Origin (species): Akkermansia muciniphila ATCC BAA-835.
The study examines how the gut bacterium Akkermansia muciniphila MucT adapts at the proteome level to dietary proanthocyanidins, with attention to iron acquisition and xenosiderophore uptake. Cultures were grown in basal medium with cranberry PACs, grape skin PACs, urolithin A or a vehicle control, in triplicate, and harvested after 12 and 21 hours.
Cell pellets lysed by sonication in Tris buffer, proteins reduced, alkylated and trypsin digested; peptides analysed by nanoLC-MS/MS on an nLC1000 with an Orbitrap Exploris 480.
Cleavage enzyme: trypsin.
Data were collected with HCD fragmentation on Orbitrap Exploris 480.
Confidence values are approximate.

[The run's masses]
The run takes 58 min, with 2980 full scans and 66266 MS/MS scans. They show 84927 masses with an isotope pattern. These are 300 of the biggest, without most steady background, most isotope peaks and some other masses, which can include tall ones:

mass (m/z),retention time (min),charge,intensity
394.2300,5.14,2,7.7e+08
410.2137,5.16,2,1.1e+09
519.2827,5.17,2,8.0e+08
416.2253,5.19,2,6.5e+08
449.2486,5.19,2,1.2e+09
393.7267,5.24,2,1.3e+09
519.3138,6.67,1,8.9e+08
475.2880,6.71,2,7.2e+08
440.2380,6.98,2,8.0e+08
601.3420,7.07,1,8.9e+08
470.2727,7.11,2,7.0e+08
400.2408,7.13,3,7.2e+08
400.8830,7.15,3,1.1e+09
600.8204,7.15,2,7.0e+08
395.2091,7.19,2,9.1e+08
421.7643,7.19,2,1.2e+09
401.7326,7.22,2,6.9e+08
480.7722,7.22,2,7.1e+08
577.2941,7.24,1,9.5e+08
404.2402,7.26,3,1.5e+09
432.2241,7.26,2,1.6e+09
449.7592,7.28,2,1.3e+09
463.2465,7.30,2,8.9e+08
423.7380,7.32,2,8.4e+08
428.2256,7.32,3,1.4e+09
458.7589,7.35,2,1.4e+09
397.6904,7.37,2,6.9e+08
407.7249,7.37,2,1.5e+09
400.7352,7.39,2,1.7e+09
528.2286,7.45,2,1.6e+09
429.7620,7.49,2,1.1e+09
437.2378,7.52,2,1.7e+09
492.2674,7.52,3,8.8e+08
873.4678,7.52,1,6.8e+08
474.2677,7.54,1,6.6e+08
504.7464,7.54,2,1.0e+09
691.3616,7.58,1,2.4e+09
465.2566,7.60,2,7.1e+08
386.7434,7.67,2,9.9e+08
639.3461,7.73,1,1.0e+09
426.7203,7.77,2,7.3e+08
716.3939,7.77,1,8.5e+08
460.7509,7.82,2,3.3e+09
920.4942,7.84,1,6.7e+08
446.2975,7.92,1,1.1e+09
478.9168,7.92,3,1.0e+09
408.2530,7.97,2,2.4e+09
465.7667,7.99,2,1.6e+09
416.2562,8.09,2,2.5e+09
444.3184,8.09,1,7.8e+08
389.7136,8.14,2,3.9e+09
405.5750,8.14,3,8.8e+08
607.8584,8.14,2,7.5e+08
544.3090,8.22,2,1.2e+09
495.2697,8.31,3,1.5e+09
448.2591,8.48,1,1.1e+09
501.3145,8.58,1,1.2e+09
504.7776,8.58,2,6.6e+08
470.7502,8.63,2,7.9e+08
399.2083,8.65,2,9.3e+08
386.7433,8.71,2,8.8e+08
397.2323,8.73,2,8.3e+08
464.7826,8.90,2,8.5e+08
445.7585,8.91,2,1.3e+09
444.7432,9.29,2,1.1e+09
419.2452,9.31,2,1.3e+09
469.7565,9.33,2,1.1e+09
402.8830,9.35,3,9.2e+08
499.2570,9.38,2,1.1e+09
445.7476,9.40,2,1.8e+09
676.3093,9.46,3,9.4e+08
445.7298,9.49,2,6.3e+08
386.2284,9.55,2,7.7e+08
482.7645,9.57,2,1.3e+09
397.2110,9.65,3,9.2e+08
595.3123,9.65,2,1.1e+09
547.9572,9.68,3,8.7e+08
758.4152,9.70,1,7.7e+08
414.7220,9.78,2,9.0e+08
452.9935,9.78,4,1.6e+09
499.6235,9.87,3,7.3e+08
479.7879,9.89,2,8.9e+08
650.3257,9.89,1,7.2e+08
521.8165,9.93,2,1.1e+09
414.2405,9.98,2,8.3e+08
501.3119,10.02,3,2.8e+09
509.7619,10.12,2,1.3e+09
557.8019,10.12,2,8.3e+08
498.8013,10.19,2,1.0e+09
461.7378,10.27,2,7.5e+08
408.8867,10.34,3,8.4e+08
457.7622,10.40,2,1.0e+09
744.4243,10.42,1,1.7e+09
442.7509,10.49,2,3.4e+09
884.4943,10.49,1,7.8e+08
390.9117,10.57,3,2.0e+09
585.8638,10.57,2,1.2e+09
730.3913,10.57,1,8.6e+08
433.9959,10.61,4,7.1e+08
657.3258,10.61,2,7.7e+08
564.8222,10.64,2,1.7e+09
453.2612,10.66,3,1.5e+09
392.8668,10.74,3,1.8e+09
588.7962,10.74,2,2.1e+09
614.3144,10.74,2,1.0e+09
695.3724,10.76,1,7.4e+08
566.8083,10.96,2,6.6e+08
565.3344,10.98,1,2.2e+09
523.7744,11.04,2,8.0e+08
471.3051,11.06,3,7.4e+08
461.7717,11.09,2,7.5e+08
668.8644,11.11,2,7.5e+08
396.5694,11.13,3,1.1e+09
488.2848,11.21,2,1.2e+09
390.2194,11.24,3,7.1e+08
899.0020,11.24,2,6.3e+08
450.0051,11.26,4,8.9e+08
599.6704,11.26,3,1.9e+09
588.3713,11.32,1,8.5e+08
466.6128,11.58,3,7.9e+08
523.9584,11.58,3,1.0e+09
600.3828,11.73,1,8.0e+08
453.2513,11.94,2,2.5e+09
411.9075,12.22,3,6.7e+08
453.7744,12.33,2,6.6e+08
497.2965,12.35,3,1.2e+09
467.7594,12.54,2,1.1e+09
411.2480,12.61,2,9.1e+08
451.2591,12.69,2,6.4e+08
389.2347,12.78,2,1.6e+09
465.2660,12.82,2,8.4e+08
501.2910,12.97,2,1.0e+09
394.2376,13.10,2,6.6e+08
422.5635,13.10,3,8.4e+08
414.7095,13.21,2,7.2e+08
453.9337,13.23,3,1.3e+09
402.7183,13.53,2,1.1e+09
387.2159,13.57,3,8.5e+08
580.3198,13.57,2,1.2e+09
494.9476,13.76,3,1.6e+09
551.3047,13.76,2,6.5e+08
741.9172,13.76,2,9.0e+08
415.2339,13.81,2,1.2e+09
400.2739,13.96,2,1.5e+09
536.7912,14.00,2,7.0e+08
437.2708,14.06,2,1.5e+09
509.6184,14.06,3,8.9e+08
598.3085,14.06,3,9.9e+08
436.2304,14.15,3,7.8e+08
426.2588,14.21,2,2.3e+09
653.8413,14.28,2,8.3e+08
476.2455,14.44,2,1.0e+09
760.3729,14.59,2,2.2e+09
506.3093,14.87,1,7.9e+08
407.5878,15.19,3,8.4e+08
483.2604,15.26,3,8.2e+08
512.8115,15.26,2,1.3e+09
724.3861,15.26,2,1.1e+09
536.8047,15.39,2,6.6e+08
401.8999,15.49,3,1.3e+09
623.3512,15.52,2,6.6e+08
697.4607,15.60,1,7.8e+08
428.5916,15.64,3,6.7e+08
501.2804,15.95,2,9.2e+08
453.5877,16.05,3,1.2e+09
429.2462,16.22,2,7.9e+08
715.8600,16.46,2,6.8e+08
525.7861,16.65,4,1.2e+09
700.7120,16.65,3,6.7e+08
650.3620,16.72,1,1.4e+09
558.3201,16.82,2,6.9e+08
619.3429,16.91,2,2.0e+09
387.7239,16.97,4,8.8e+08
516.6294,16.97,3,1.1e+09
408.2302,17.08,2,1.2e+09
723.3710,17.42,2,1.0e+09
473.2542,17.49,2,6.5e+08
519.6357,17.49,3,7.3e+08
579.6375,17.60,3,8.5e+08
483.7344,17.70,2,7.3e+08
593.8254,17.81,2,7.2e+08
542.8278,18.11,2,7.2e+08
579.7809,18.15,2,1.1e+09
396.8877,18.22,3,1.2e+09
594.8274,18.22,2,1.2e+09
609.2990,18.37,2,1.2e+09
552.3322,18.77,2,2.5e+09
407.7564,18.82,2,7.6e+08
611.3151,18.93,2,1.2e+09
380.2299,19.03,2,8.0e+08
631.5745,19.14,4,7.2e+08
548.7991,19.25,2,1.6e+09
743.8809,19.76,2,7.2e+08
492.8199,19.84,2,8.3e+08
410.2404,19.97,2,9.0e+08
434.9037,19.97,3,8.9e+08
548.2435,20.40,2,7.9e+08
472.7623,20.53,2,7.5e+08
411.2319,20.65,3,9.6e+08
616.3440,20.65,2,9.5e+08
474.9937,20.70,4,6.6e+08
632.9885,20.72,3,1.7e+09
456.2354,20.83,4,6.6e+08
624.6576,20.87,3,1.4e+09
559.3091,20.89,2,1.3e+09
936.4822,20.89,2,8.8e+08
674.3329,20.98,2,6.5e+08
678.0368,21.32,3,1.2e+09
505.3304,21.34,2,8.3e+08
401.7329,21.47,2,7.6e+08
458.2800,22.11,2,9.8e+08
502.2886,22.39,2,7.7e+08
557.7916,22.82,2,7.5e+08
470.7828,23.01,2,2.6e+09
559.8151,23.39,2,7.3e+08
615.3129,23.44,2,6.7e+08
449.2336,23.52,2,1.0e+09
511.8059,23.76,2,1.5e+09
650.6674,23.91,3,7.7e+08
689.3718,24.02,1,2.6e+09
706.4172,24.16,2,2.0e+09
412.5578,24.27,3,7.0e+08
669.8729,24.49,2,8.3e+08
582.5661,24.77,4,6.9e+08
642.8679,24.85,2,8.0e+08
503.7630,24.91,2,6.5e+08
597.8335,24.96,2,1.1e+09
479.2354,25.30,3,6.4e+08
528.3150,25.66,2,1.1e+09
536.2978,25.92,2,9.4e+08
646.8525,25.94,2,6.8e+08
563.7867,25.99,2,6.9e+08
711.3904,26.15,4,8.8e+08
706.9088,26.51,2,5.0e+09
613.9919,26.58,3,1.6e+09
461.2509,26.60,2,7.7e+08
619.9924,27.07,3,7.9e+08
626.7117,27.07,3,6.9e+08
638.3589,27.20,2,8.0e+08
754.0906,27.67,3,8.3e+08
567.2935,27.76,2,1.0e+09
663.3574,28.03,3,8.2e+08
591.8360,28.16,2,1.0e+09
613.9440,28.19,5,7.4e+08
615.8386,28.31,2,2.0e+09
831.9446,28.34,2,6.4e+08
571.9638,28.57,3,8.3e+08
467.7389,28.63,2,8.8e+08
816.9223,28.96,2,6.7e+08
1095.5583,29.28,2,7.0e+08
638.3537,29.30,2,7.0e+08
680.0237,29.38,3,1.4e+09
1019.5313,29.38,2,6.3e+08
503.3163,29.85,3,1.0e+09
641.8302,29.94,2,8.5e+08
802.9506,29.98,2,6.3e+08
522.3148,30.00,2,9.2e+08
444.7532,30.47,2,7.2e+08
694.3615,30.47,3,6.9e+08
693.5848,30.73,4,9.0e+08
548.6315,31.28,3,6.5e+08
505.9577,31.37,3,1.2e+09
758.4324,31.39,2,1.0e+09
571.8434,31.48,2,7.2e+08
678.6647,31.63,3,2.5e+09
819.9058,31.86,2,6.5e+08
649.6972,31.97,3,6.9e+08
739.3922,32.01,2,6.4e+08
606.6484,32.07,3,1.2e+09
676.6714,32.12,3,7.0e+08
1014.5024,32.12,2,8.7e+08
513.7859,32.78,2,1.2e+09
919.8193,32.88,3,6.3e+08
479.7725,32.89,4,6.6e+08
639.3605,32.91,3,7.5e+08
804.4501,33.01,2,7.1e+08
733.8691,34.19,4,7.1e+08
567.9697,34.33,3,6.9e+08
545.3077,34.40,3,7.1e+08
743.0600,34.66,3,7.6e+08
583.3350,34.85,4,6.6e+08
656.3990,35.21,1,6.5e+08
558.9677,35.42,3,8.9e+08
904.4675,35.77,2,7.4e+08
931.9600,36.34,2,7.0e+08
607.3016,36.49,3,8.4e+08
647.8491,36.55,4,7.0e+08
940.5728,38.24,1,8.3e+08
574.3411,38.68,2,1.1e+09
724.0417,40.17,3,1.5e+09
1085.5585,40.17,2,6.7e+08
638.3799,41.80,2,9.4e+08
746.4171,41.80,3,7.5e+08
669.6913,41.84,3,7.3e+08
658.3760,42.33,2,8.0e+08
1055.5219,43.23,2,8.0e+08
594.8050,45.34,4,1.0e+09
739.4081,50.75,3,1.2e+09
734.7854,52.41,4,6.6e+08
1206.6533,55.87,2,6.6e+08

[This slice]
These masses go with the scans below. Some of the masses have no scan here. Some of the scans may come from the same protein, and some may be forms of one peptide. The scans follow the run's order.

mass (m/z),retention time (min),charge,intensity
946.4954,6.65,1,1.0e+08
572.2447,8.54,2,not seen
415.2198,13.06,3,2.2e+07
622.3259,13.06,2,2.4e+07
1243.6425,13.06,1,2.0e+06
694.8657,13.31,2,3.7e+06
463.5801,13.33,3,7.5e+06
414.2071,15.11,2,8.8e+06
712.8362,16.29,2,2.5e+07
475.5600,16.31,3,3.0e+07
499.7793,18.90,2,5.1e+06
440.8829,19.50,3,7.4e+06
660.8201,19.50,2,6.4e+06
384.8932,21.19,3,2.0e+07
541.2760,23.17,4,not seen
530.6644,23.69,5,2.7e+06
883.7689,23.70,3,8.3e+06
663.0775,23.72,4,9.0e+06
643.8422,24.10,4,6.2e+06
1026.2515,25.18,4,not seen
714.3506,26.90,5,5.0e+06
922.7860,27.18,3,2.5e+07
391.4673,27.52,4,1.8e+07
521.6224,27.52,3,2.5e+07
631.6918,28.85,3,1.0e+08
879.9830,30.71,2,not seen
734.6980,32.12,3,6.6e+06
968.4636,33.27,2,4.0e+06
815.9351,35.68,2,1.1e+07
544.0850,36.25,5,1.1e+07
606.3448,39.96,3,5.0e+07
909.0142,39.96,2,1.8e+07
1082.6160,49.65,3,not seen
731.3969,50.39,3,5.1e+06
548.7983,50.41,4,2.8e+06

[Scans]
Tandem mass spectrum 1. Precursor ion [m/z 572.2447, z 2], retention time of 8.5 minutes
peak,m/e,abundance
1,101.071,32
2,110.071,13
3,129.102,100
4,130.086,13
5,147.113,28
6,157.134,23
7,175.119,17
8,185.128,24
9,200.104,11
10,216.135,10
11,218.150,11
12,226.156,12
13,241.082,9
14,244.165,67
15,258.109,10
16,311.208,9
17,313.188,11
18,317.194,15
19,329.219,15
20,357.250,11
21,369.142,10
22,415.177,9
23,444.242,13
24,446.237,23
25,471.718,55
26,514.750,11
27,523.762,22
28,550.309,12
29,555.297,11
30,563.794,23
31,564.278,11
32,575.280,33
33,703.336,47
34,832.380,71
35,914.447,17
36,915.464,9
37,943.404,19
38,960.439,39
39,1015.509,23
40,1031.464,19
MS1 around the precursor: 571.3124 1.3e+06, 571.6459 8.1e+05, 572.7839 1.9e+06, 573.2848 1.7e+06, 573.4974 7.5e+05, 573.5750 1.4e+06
Likeliest peptide: DGGDNSHWQK, probability 0.60
Protein: Sialate O-acetylesterase domain-containing protein (Amuc_0837, B2UQD5), if the peptide is right
Identified fragments:
129.102,y1-H2O
101.071,Q immonium
147.113,y1
110.071,H immonium
130.086,y1-NH3
Another precursor seems to contribute: LAQEQEEAAR, charge 2, m/z 572.78; its peaks: y1 175.119, b2 185.128, b3 313.188, y3 317.194, y4 446.237, y5 575.280, y6 703.336, y7 832.380, y8 960.439

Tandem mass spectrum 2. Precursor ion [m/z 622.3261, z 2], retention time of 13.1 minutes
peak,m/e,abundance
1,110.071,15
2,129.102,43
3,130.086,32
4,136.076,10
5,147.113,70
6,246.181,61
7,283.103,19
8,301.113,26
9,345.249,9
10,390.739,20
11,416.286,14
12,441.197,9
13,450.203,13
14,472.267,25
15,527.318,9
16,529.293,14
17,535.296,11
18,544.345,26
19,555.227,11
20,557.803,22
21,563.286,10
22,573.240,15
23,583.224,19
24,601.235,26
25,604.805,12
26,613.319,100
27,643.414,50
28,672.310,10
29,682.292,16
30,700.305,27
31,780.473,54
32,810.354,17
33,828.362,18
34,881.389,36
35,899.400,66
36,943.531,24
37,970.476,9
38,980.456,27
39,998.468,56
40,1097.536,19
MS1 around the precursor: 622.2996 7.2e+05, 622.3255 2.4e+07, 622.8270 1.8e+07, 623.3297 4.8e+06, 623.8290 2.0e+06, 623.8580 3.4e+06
Likeliest peptide: EGNYHVQAVVK, probability 0.99
Protein: Molecular chaperone (Amuc_1789, B2UMQ1)
Identified fragments:
613.319,prec-H2O++
147.113,y1
899.400,b8
246.181,y2
998.468,b9
780.473,y7
643.414,y6
129.102,y1-H2O
881.389,b8-H2O
130.086,y1-NH3
980.456,b9-H2O
700.305,b6
544.345,y5
601.235,b5
301.113,b3
472.267,y8++
943.531,y8
557.803,y10++
390.739,y7++
1097.536,b10
283.103,b3-H2O
583.224,b5-H2O
828.362,b7
810.354,b7-H2O
682.292,b6-H2O
110.071,H immonium
573.240,a5
416.286,y4
529.293,y9++
450.203,b8++
672.310,a6
136.076,Y immonium
345.249,y3
441.197,b8-H2O++
970.476,a9
527.318,y5-NH3

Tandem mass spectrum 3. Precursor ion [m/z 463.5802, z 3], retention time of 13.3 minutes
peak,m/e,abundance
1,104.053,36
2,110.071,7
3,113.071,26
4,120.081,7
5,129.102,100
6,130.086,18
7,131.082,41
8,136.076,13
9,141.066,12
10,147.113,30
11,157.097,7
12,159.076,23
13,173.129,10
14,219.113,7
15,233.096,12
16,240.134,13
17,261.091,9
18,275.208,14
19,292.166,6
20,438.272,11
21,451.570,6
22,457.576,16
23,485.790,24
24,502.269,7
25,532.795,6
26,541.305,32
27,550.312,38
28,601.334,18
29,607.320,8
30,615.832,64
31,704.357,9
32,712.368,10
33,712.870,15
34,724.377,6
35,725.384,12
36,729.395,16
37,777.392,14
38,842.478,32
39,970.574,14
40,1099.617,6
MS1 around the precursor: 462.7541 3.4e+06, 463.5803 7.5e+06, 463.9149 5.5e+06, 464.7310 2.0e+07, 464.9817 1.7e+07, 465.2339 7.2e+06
Likeliest peptide: GTMEKLQYYKK, probability 0.99
Protein: Molecular chaperone (Amuc_1789, B2UMQ1)
Identified fragments:
129.102,y1-H2O
615.832,y9++
131.082,a2
550.312,y8++
104.053,M immonium
541.305,y8-H2O++
842.478,y6
147.113,y1
485.790,y7++
159.076,b2
130.086,y1-NH3
601.334,y4
729.395,y5
457.576,prec-H2O+++
970.574,y7
275.208,y2
136.076,Y immonium
233.096,int TM
141.066,b2-H2O
438.272,y3
712.368,y5-NH3
261.091,int ME
607.320,y9-NH3++
502.269,int MEKL
1099.617,y8
292.166,int YK

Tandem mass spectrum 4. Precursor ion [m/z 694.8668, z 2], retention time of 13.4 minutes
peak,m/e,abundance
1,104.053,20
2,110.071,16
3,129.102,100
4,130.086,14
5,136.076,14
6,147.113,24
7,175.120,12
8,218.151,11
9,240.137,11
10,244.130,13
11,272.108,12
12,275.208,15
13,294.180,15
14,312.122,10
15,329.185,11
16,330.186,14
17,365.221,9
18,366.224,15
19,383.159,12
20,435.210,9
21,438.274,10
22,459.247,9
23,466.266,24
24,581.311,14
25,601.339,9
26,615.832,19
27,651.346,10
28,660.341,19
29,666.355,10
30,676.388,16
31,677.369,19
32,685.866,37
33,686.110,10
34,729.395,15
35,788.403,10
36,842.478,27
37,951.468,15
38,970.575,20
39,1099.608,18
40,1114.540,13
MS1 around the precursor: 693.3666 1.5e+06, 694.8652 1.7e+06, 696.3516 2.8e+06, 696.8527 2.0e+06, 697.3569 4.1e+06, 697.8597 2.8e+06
Same neutral mass as scan 3, at another charge and at about the same time. Shared peaks include that scan's y2, y3, y4, y5, y6, y7, y8 and y9++.
Likeliest peptide: GTMEKLQYYKK, probability 0.99
Protein: Molecular chaperone (Amuc_1789, B2UMQ1)
Identified fragments:
129.102,y1-H2O
685.866,prec-H2O++
842.478,y6
147.113,y1
970.575,y7
104.053,M immonium
660.341,b6
615.832,y9++
1099.608,y8
275.208,y2
729.395,y5
951.468,b8
136.076,Y immonium
130.086,y1-NH3
1114.540,b9
272.108,b3-H2O
788.403,b7
438.274,y3
666.355,y10++
601.339,y4

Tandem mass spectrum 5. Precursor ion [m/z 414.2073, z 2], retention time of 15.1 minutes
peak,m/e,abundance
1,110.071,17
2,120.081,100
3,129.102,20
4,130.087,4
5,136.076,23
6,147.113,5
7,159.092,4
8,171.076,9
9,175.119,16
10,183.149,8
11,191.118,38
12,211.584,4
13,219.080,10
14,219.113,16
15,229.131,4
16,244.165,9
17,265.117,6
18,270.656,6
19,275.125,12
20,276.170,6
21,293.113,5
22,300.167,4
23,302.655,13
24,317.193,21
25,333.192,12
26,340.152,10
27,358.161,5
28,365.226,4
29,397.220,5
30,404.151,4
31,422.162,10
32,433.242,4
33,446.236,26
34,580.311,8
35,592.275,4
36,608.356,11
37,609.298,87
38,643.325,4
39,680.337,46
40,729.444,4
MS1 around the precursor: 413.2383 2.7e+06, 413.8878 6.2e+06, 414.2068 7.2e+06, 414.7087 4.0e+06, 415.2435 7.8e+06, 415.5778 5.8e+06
Likeliest peptide: FAYEAAR, probability 0.99
Protein: Sialate O-acetylesterase domain-containing protein (Amuc_0837, B2UQD5)
Identified fragments:
120.081,F immonium
609.298,y5
680.337,y6
191.118,a2
446.236,y4
136.076,Y immonium
317.193,y3
175.119,y1
219.113,b2
265.117,int YE-CO
293.113,int YE
229.131,y2-NH3
592.275,y5-NH3
300.167,y3-NH3

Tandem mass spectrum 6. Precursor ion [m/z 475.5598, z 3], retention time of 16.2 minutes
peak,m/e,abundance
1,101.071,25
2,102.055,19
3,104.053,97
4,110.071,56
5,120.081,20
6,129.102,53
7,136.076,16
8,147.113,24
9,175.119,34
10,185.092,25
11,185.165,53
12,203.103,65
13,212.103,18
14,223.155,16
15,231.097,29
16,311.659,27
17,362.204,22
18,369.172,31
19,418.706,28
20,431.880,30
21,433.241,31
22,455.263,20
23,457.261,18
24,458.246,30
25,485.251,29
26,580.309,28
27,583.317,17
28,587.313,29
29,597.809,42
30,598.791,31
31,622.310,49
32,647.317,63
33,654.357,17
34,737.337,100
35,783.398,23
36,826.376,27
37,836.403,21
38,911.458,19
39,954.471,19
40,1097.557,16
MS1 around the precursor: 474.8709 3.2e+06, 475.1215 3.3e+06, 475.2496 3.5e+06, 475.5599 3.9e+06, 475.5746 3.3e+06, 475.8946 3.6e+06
Likeliest peptide: MPNQKDMFASQK, probability 0.99
Protein: Molecular chaperone (Amuc_1789, B2UMQ1)
Identified fragments:
104.053,M immonium
647.317,y11++
129.102,y1-H2O
598.791,y10++
433.241,y4
431.880,y11+++
580.309,y5
826.376,y7
101.071,Q immonium
147.113,y1
362.204,y3
120.081,F immonium
954.471,y8
Another precursor seems to contribute: TEPSVQEAEAHVK, charge 3, m/z 475.57; its peaks: b2 231.097, y5 583.317, y6 654.357, y7 783.398, y8 911.458, y10 1097.557

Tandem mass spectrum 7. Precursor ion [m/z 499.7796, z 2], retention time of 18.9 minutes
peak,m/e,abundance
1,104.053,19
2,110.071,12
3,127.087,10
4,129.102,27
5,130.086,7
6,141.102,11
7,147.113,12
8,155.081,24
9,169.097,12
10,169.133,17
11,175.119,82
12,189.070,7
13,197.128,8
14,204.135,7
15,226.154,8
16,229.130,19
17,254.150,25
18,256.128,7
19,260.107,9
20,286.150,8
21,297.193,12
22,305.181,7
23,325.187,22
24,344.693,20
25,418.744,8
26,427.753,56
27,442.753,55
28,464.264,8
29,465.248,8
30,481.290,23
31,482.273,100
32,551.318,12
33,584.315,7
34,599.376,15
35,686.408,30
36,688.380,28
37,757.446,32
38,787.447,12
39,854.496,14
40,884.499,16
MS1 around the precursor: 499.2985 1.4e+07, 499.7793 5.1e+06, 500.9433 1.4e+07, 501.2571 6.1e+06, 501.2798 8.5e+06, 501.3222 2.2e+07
Likeliest peptide: GSPASPELLK, probability 0.99
Protein: Sialate O-acetylesterase domain-containing protein (Amuc_0837, B2UQD5)
Identified fragments:
427.753,y8++
757.446,y7
686.408,y6
129.102,y1-H2O
599.376,y5
854.496,y8
147.113,y1
418.744,y8-H2O++
130.086,y1-NH3
256.128,int SPA

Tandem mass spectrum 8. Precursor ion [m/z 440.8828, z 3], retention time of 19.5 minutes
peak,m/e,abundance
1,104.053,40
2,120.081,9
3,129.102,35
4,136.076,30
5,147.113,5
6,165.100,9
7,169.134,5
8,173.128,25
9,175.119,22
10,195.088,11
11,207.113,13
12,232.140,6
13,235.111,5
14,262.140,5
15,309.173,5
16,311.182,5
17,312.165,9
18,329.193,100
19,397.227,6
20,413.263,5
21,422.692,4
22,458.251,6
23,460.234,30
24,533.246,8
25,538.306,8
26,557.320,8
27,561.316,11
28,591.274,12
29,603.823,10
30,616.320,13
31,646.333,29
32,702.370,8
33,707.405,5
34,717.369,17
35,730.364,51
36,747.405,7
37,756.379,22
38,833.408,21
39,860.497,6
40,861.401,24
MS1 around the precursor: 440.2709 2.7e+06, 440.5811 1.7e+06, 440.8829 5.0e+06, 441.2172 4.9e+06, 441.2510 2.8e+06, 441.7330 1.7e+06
Likeliest peptide: RPGFTGNMMPGR, probability 0.99
Protein: Short-chain dehydrogenase/reductase SDR (Amuc_0363, B2UMZ6)
Identified fragments:
329.193,y3
730.364,b7
104.053,M immonium
460.234,y4
861.401,b8
175.119,y1
833.408,a8
616.320,b6
591.274,y5
312.165,y3-NH3
165.100,y3++
120.081,F immonium
702.370,a7
458.251,b4
232.140,y2
311.182,b3
422.692,b8-NH3++

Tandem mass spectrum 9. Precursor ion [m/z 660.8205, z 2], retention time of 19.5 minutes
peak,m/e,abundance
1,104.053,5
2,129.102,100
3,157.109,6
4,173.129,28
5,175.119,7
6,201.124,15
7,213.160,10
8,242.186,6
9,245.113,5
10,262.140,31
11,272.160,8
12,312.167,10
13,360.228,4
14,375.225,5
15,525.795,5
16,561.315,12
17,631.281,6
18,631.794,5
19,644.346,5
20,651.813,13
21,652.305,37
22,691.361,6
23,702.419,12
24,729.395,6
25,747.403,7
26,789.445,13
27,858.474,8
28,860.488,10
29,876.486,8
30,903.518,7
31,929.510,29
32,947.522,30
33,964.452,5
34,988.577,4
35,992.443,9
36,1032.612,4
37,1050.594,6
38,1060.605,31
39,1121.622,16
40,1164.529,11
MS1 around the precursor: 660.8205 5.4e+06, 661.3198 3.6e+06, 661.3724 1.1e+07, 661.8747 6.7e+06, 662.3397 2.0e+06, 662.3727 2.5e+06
Likeliest peptide: RPGFTGNMMPGR, probability 0.90
Protein: Short-chain dehydrogenase/reductase SDR (Amuc_0363, B2UMZ6)
Identified fragments:
652.305,prec-NH3++
651.813,prec-H2O++
1164.529,y11
312.167,y3-NH3
992.443,b9
175.119,y1
157.109,y1-H2O
104.053,M immonium
964.452,a9

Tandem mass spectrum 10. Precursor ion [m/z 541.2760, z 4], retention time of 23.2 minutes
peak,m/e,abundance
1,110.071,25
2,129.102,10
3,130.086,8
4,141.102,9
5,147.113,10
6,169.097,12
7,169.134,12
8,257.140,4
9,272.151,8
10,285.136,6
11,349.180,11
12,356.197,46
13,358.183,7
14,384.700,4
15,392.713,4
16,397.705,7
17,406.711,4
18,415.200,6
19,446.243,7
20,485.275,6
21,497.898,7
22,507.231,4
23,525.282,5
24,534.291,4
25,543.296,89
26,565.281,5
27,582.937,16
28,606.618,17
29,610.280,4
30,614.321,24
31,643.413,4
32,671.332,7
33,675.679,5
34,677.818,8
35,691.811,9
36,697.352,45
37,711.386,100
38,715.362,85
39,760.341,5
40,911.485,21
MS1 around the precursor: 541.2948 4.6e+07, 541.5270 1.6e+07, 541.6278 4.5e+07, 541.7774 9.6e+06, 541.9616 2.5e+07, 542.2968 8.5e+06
Likeliest peptide: HFYDLSREGNYHVQAVVK, probability 0.90
Protein: Molecular chaperone (Amuc_1789, B2UMQ1)
Identified fragments:
110.071,H immonium
606.618,b15+++
582.937,b14+++
129.102,y1-H2O
147.113,y1
691.811,b11++
130.086,y1-NH3
285.136,b2
760.341,b12++
675.679,y17+++
610.280,b10++
507.231,b12+++
643.413,y6
257.140,a2
Another precursor seems to contribute: KADGLETPVPAPPAMK, charge 3, m/z 541.29; its peaks: y4 446.243, b5 485.275, y5 543.296, y7 711.386, b7 715.362, b9 911.485

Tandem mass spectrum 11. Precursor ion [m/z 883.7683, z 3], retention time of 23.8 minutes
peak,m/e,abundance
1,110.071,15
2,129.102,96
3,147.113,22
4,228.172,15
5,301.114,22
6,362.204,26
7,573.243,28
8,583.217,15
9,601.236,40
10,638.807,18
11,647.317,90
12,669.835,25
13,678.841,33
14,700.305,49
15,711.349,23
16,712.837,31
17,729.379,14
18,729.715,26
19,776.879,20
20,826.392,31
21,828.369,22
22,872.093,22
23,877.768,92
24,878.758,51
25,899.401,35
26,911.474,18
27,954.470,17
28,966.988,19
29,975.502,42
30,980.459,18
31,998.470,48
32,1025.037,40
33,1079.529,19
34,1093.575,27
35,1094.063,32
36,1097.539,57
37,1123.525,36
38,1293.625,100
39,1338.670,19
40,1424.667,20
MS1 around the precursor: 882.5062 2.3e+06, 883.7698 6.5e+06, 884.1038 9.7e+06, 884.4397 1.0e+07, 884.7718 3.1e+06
Compared with scan 6, this peptide measures about 1224.63 Da heavier. Shared peaks include scan 6's y1, y3, y8 and y11++.
Likeliest peptide: EGNYHVQAVVKMPNQKDMFASQK, probability 0.99
Protein: Molecular chaperone (Amuc_1789, B2UMQ1)
Identified fragments:
1293.625,y11
129.102,y1-H2O
877.768,prec-H2O+++
647.317,y11++
1097.539,b10
700.305,b6
998.470,b9
975.502,y17++
1025.037,y18++
601.236,b5
899.401,b8
678.841,b12++
712.837,y12++
573.243,a5
362.204,y3
669.835,b12-H2O++
711.349,y6
828.369,b7
147.113,y1
301.114,b3
1424.667,y12
776.879,y13++
966.988,y17-NH3++
1079.529,b10-H2O
1338.670,b12-H2O
911.474,y16++
638.807,y11-NH3++
980.459,b9-H2O
954.470,y8
228.172,int VK
110.071,H immonium

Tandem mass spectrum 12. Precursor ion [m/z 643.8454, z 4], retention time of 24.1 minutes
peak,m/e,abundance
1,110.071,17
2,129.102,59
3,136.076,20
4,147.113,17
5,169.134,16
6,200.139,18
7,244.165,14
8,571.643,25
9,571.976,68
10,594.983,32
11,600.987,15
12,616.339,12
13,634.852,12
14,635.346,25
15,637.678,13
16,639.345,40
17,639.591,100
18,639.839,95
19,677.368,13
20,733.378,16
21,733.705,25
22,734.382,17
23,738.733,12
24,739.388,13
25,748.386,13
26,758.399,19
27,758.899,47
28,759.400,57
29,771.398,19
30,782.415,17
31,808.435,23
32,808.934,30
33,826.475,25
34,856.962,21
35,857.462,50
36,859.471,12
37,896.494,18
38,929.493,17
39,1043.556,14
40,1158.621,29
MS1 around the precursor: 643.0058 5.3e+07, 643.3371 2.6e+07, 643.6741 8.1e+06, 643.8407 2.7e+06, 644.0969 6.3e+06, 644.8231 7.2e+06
Likeliest peptide: QVMKDLAESRPSLGYAPTRDLPK, probability 0.90
Protein: Sialate O-acetylesterase domain-containing protein (Amuc_0837, B2UQD5)
Identified fragments:
639.591,prec-NH3++++
639.839,prec-NH3++++ M+1
129.102,y1-H2O
639.345,prec-H2O++++
826.475,y7
136.076,Y immonium
200.139,a2
147.113,y1
782.415,y21+++
929.493,y17++
244.165,y2
1043.556,y19++
748.386,b14-NH3++
738.733,y20+++

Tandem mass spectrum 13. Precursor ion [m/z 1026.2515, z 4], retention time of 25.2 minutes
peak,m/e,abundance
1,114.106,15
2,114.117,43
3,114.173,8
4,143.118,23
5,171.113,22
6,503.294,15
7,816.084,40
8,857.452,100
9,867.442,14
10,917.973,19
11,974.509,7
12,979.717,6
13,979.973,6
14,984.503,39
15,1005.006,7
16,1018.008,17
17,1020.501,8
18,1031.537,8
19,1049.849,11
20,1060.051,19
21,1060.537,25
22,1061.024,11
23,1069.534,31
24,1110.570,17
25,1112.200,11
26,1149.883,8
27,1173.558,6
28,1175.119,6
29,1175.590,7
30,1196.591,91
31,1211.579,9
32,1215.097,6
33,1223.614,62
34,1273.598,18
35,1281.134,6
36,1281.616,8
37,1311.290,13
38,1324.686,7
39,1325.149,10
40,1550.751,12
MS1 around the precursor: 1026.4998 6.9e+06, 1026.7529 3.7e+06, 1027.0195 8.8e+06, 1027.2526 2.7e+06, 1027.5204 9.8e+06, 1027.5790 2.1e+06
Likeliest peptide: AVLGENANWAGKNESDPETGNLTGSLEGRDTEVQGKTTR, probability 0.90
Protein: Sialate O-acetylesterase domain-containing protein (Amuc_0837, B2UQD5)
Identified fragments:
1223.614,y23++
816.084,y23+++
143.118,a2
171.113,b2
1060.051,y20++
917.973,y17++
1273.598,y36+++
1110.570,y21++
867.442,y16++
1311.290,y37+++
1049.849,y30+++
1211.579,y34+++
1031.537,y19++
1149.883,y32+++
974.509,y18++
1281.134,y24++
1173.558,y33+++
1215.097,y23-NH3++
Another precursor seems to contribute: FREVLPDPDTPAPDQVTR, charge 2, m/z 1027.02; its peaks: y4 503.294, b7 857.452, b9 1069.534, y11 1196.591, b14 1550.751

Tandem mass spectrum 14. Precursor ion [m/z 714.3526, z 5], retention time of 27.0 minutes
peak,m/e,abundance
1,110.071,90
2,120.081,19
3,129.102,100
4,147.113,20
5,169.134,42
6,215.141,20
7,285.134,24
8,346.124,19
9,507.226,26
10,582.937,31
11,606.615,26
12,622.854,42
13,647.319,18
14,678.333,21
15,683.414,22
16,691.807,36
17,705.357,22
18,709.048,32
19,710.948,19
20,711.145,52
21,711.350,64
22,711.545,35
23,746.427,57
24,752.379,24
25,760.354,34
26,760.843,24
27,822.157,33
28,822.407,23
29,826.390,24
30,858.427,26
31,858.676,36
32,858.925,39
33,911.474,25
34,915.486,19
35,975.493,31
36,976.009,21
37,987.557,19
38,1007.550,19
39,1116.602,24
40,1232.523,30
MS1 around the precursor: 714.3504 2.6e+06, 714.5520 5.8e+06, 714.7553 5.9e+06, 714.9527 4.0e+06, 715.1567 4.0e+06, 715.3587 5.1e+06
Compared with scan 11, the neutral mass is about 918.44 Da heavier. The peaks in common include that scan's y1, y6, y11++, y16++ and y17++.
Likeliest peptide: HFYDLSREGNYHVQAVVKMPNQKDMFASQK, probability 0.90
Protein: Molecular chaperone (Amuc_1789, B2UMQ1)
Identified fragments:
129.102,y1-H2O
110.071,H immonium
711.350,y6
711.145,prec-NH3^5 M+1
691.807,b11++
760.354,b12++
975.493,y17++
582.937,b14+++
507.226,b12+++
606.615,b15+++
911.474,y16++
826.390,y7
285.134,b2
147.113,y1
120.081,F immonium
710.948,prec-NH3^5
647.319,y11++

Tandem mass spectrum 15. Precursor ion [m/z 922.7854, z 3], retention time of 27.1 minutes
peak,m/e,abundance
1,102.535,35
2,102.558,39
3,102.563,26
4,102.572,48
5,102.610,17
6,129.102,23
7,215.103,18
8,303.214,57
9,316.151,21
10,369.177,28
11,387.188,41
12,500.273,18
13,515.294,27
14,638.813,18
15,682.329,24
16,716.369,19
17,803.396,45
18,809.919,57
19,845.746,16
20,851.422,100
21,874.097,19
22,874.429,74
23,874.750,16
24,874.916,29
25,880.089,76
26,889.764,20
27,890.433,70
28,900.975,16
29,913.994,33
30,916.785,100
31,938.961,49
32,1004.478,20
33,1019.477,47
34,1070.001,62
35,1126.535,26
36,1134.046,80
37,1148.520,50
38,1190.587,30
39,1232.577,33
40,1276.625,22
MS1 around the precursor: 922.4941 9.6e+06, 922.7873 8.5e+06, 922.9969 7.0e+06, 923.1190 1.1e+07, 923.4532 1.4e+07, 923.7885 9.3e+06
Likeliest peptide: not identified

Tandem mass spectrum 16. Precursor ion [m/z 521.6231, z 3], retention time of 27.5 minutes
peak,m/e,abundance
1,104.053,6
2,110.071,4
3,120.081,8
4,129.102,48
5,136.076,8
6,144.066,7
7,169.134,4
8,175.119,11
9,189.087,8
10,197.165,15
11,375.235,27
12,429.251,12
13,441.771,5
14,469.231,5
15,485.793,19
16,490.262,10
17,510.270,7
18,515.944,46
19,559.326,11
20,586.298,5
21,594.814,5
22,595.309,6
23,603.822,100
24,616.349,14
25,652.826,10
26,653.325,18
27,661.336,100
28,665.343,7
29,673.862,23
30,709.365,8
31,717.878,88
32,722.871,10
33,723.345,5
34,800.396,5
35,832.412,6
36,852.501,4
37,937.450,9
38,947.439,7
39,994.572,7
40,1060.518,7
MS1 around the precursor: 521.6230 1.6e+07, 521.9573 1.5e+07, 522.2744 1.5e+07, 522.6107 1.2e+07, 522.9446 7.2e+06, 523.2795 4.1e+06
Likeliest peptide: KIDLRHFYDLSR, probability 0.99
Protein: Molecular chaperone (Amuc_1789, B2UMQ1)
Identified fragments:
661.336,y10++
603.822,y9++
717.878,y11++
515.944,prec-NH3+++
375.235,y3
653.325,y5
175.119,y1
490.262,y4
652.826,y10-NH3++
937.450,y7
120.081,F immonium
136.076,Y immonium
709.365,y11-NH3++
595.309,y9-NH3++
800.396,y6
594.814,b9++
586.298,b9-NH3++
469.231,y7++
110.071,H immonium

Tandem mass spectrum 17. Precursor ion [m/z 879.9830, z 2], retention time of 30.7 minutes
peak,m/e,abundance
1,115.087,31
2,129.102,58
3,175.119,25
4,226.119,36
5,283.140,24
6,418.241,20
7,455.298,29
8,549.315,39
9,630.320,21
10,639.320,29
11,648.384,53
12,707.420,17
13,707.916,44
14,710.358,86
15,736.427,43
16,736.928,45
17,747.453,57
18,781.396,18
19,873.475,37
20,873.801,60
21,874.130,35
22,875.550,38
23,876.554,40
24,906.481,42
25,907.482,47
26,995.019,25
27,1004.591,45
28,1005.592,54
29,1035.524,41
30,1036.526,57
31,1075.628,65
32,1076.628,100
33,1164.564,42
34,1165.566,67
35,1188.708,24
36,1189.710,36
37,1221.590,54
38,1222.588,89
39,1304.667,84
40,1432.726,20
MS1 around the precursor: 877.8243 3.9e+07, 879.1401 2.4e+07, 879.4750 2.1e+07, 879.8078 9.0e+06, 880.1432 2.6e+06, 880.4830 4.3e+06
Likeliest peptide: KVVGAPSMVFLPDGSVR, probability 0.90
Protein: Molecular chaperone (Amuc_1789, B2UMQ1)
Identified fragments:
1304.667,y12
455.298,b5
175.119,y1
630.320,y6
1432.726,y14
418.241,y4
Another precursor seems to contribute: RGPQAEAPVEEGPQLAEKVVFINR, charge 3, m/z 878.81; its peaks: y4 549.315, b6 639.320, y5 648.384, b7 710.358, y6 747.453, y7 875.550, b9 906.481, y8 1004.591, b10 1035.524, y9 1075.628, b11 1164.564, y10 1188.708, b12 1221.590

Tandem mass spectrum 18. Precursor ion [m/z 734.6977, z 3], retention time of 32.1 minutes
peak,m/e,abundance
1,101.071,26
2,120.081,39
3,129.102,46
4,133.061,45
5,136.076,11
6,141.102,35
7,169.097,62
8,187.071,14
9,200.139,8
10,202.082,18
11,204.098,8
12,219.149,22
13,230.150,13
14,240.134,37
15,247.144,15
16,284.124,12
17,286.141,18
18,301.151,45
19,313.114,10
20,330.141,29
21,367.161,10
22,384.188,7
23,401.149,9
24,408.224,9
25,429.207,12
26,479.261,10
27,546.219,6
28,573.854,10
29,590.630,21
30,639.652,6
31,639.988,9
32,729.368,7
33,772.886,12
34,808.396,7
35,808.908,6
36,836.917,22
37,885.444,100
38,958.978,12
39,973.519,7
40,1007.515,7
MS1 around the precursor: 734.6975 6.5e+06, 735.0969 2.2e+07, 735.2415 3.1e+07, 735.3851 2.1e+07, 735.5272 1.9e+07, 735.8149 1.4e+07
Likeliest peptide: EGVFPGASTSWEQVRPAMPR, probability 0.90
Protein: Sialate O-acetylesterase domain-containing protein (Amuc_0837, B2UQD5)
Identified fragments:
885.444,y16++
120.081,F immonium
101.071,Q immonium
836.917,y15++
286.141,b3
187.071,b2
772.886,y13++
958.978,y17++
639.988,y17+++ M+1
729.368,y12++
639.652,y17+++

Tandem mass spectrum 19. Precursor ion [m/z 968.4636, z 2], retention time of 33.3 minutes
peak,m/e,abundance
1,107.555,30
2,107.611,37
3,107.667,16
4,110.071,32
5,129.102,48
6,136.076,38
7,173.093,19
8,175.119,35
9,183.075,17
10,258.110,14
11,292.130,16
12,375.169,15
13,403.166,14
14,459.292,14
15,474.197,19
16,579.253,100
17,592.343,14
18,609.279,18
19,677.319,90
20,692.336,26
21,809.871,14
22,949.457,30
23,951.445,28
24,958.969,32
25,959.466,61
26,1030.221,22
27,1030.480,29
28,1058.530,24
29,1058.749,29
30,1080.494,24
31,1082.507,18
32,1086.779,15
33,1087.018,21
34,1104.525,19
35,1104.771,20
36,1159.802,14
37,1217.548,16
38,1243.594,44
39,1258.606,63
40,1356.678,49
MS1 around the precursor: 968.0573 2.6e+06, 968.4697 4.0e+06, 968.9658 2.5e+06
Likeliest peptide: SGRYDLPLGSPDAWMNR isolated at M+1, probability 0.85
Protein: Sialate O-acetylesterase domain-containing protein (Amuc_0837, B2UQD5)
Identified fragments:
579.253,b5
677.319,y5
1258.606,b12
1356.678,y12
1243.594,y11
136.076,Y immonium
175.119,y1
692.336,b6

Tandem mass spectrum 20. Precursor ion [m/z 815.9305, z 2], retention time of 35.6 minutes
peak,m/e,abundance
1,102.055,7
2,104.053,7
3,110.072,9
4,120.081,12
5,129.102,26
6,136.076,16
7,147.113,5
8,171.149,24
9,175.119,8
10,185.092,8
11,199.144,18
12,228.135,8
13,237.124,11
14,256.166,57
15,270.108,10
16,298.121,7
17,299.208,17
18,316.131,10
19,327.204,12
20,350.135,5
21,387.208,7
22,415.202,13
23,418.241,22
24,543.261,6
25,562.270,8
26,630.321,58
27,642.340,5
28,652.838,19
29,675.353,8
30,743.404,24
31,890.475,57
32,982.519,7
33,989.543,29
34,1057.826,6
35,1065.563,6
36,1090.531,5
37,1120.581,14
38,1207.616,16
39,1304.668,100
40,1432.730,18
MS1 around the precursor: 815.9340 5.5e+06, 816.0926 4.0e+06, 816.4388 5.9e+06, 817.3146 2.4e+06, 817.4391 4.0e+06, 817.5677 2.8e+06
Relative to scan 17, the neutral mass is about 128.10 Da lighter. Recurring here: that scan's y1, y4, y6, y12 and y14.
Likeliest peptide: VVGAPSMVFLPDGSVR, probability 0.90
Protein: Molecular chaperone (Amuc_1789, B2UMQ1)
Identified fragments:
1304.668,y12
630.321,y6
890.475,y8
256.166,b3
989.543,y9
171.149,a2
743.404,y7
418.241,y4
652.838,y12++
199.144,b2
1432.730,y14
299.208,a4
1207.616,y11
1120.581,y10
415.202,int PSMV
327.204,b4
120.081,F immonium
270.108,int PDG
316.131,int PSM
562.270,int PSMVF
175.119,y1
228.135,int VGA
675.353,int PSMVFL
185.092,int PS
104.053,M immonium
298.121,int PSM-H2O

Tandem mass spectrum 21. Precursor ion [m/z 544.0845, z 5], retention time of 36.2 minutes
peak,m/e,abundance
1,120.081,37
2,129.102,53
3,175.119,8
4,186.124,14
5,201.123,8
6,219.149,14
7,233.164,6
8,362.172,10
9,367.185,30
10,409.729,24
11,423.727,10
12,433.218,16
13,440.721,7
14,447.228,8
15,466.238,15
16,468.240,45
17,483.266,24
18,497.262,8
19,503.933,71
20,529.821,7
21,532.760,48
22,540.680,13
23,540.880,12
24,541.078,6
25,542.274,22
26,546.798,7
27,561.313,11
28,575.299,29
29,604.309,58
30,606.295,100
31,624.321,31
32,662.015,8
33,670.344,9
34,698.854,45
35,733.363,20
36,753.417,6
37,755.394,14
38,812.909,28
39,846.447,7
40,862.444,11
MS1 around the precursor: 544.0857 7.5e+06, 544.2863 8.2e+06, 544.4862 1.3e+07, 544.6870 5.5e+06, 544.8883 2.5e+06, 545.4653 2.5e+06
Likeliest peptide: none found

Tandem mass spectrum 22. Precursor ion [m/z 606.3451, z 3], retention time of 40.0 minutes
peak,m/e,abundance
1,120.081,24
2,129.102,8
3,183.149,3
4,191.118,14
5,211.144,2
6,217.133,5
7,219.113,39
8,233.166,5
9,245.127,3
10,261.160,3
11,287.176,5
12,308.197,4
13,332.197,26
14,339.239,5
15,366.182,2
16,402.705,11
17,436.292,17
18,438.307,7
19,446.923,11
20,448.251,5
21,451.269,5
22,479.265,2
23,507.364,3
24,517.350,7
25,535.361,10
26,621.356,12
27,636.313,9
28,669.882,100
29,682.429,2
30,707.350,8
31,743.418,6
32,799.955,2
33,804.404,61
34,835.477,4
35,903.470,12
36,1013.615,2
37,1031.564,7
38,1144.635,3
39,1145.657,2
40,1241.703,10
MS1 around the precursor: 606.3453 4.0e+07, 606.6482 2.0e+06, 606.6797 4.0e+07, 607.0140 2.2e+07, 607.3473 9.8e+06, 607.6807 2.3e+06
Likeliest peptide: FALFPPLKVPAGMSVSR, probability 0.99
Protein: Molecular chaperone (Amuc_1789, B2UMQ1)
Identified fragments:
669.882,y13++
804.404,y8
219.113,b2
332.197,b3
120.081,F immonium
436.292,int PPLK
191.118,a2
903.470,y9
621.356,y12++
402.705,y8++
535.361,int PPLKV
1241.703,y12
636.313,y6
707.350,y7
438.307,int PLKV
1031.564,y10
743.418,y14++
448.251,y4
233.166,int LF-CO
451.269,a4
339.239,int PLK
308.197,int PPL
835.477,y16++
245.127,y2-NH3
183.149,int PL-CO
261.160,int LF
799.955,y15++
1013.615,b9
479.265,b4
211.144,int PL

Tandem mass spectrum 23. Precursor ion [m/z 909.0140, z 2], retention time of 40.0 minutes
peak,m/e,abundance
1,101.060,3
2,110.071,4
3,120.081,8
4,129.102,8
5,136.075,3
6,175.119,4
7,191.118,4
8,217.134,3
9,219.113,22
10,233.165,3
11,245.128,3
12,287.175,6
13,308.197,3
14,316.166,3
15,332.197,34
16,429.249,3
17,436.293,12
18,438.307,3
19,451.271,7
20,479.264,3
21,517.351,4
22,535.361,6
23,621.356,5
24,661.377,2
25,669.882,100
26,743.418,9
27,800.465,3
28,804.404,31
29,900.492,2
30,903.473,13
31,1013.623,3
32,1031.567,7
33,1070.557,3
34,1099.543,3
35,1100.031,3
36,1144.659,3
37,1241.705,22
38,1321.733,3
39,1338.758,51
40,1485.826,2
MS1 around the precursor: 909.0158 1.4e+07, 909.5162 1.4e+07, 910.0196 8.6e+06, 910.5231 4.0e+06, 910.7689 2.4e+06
The same neutral mass as scan 22, in a different charge state and at about the same time. Shared peaks include that scan's b9, y8, y9, y10, y12, y12++, y13++ and y14++.
Likeliest peptide: FALFPPLKVPAGMSVSR, probability 0.99
Protein: Molecular chaperone (Amuc_1789, B2UMQ1)
Identified fragments:
669.882,y13++
1338.758,y13
332.197,b3
804.404,y8
1241.705,y12
219.113,b2
903.473,y9
436.293,int PPLK
743.418,y14++
120.081,F immonium
1031.567,y10
451.271,a4
535.361,int PPLKV
621.356,y12++
175.119,y1
191.118,a2
479.264,b4
245.128,int FP
429.249,int ALFP
308.197,int PPL
217.134,int FP-CO
1321.733,y13-NH3
438.307,int PLKV
1144.659,y11
1013.623,b9
1485.826,y14
900.492,prec-NH3++

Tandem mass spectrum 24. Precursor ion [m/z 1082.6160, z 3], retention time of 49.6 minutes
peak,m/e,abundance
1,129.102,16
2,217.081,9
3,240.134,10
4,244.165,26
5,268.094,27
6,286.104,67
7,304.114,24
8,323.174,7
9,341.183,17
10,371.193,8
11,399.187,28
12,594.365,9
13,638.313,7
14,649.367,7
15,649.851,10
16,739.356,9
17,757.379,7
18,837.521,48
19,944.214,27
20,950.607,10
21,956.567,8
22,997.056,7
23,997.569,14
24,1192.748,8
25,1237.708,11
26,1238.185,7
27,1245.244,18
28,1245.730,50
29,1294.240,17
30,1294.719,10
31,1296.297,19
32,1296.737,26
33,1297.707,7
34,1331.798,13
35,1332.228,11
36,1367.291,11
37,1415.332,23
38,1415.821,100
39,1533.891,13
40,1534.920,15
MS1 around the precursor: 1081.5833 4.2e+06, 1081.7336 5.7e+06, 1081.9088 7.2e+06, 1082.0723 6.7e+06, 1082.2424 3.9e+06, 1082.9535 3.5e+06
Likeliest peptide: no confident match

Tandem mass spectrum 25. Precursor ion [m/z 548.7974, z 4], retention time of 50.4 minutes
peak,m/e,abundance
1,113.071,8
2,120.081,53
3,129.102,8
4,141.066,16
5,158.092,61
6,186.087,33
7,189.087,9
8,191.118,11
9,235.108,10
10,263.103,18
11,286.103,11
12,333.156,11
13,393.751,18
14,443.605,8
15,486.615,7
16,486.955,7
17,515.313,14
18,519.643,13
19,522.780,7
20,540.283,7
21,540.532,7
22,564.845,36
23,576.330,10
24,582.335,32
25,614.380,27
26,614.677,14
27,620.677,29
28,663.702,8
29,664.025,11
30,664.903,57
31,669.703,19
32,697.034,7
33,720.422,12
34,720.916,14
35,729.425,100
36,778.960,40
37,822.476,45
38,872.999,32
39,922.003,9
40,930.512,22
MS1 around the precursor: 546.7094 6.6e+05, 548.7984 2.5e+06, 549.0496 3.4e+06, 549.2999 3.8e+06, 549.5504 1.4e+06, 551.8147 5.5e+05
Likeliest peptide: NAFDTSVETVVKDSLRALAR, probability 0.99
Protein: Short-chain dehydrogenase/reductase SDR (Amuc_0363, B2UMZ6)
Identified fragments:
729.425,y13++
158.092,a2
664.903,y12++
120.081,F immonium
822.476,y15++
778.960,y14++
564.845,y10++
186.087,b2
872.999,y16++
582.335,y16+++
620.677,y17+++
614.380,y11++
930.512,y17++
669.703,y18+++
393.751,y7++
263.103,int FD
720.916,y13-NH3++
515.313,y9++
519.643,y14+++
720.422,y13-H2O++
333.156,b3
235.108,int FD-CO
189.087,int TS
922.003,y17-NH3++
443.605,y12+++
486.615,y13+++

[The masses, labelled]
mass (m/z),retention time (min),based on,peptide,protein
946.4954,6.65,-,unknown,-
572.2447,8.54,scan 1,DGGDNSHWQK (uncertain),"Sialate O-acetylesterase domain-containing protein (B2UQD5), if the peptide is right"
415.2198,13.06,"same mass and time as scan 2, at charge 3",EGNYHVQAVVK,Molecular chaperone (B2UMQ1)
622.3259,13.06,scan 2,EGNYHVQAVVK,Molecular chaperone (B2UMQ1)
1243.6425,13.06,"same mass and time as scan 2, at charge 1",EGNYHVQAVVK,Molecular chaperone (B2UMQ1)
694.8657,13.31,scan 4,GTMEKLQYYKK,Molecular chaperone (B2UMQ1)
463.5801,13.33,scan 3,GTMEKLQYYKK,Molecular chaperone (B2UMQ1)
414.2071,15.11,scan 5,FAYEAAR,Sialate O-acetylesterase domain-containing protein (B2UQD5)
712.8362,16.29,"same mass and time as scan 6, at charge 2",MPNQKDMFASQK,Molecular chaperone (B2UMQ1)
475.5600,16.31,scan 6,MPNQKDMFASQK,Molecular chaperone (B2UMQ1)
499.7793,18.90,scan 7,GSPASPELLK,Sialate O-acetylesterase domain-containing protein (B2UQD5)
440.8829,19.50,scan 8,RPGFTGNMMPGR,Short-chain dehydrogenase/reductase SDR (B2UMZ6)
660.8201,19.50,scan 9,RPGFTGNMMPGR,Short-chain dehydrogenase/reductase SDR (B2UMZ6)
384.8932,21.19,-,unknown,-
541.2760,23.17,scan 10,HFYDLSREGNYHVQAVVK,Molecular chaperone (B2UMQ1)
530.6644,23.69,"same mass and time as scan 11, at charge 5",EGNYHVQAVVKMPNQKDMFASQK,Molecular chaperone (B2UMQ1)
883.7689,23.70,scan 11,EGNYHVQAVVKMPNQKDMFASQK,Molecular chaperone (B2UMQ1)
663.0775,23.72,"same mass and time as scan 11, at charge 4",EGNYHVQAVVKMPNQKDMFASQK,Molecular chaperone (B2UMQ1)
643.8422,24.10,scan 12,QVMKDLAESRPSLGYAPTRDLPK,Sialate O-acetylesterase domain-containing protein (B2UQD5)
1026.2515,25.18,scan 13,AVLGENANWAGKNESDPETGNLTGSLEGRDTEVQGKTTR,Sialate O-acetylesterase domain-containing protein (B2UQD5)
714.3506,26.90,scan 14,HFYDLSREGNYHVQAVVKMPNQKDMFASQK,Molecular chaperone (B2UMQ1)
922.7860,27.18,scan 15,unknown,-
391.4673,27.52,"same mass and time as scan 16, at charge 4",KIDLRHFYDLSR,Molecular chaperone (B2UMQ1)
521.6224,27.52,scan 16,KIDLRHFYDLSR,Molecular chaperone (B2UMQ1)
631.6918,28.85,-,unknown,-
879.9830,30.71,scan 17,KVVGAPSMVFLPDGSVR,Molecular chaperone (B2UMQ1)
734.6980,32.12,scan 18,EGVFPGASTSWEQVRPAMPR,Sialate O-acetylesterase domain-containing protein (B2UQD5)
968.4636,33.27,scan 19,SGRYDLPLGSPDAWMNR isolated at M+1,Sialate O-acetylesterase domain-containing protein (B2UQD5)
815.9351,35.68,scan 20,VVGAPSMVFLPDGSVR,Molecular chaperone (B2UMQ1)
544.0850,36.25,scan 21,unknown,-
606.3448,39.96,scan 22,FALFPPLKVPAGMSVSR,Molecular chaperone (B2UMQ1)
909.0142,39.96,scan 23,FALFPPLKVPAGMSVSR,Molecular chaperone (B2UMQ1)
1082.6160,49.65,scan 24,unknown,-
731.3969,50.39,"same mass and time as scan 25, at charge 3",NAFDTSVETVVKDSLRALAR,Short-chain dehydrogenase/reductase SDR (B2UMZ6)
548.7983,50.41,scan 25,NAFDTSVETVVKDSLRALAR,Short-chain dehydrogenase/reductase SDR (B2UMZ6)

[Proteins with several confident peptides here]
- Scans 2, 3, 4, 6, 10, 11, 14, 16, 17, 20, 22 and 23: 10 peptides of Molecular chaperone (Amuc_1789, B2UMQ1). These scans cover residues 81-132 and 229-255 of its 280 residues.
- Scans 5, 7, 12, 13, 18 and 19: 6 peptides of Sialate O-acetylesterase domain-containing protein (Amuc_0837, B2UQD5). These scans cover residues 39-48, 66-85, 207-268, 291-297 and 308-324 of its 518 residues. Scan 1 may belong here too.
- Scans 8, 9 and 25: 2 peptides of Short-chain dehydrogenase/reductase SDR (Amuc_0363, B2UMZ6). These scans cover residues 201-232 of its 281 residues.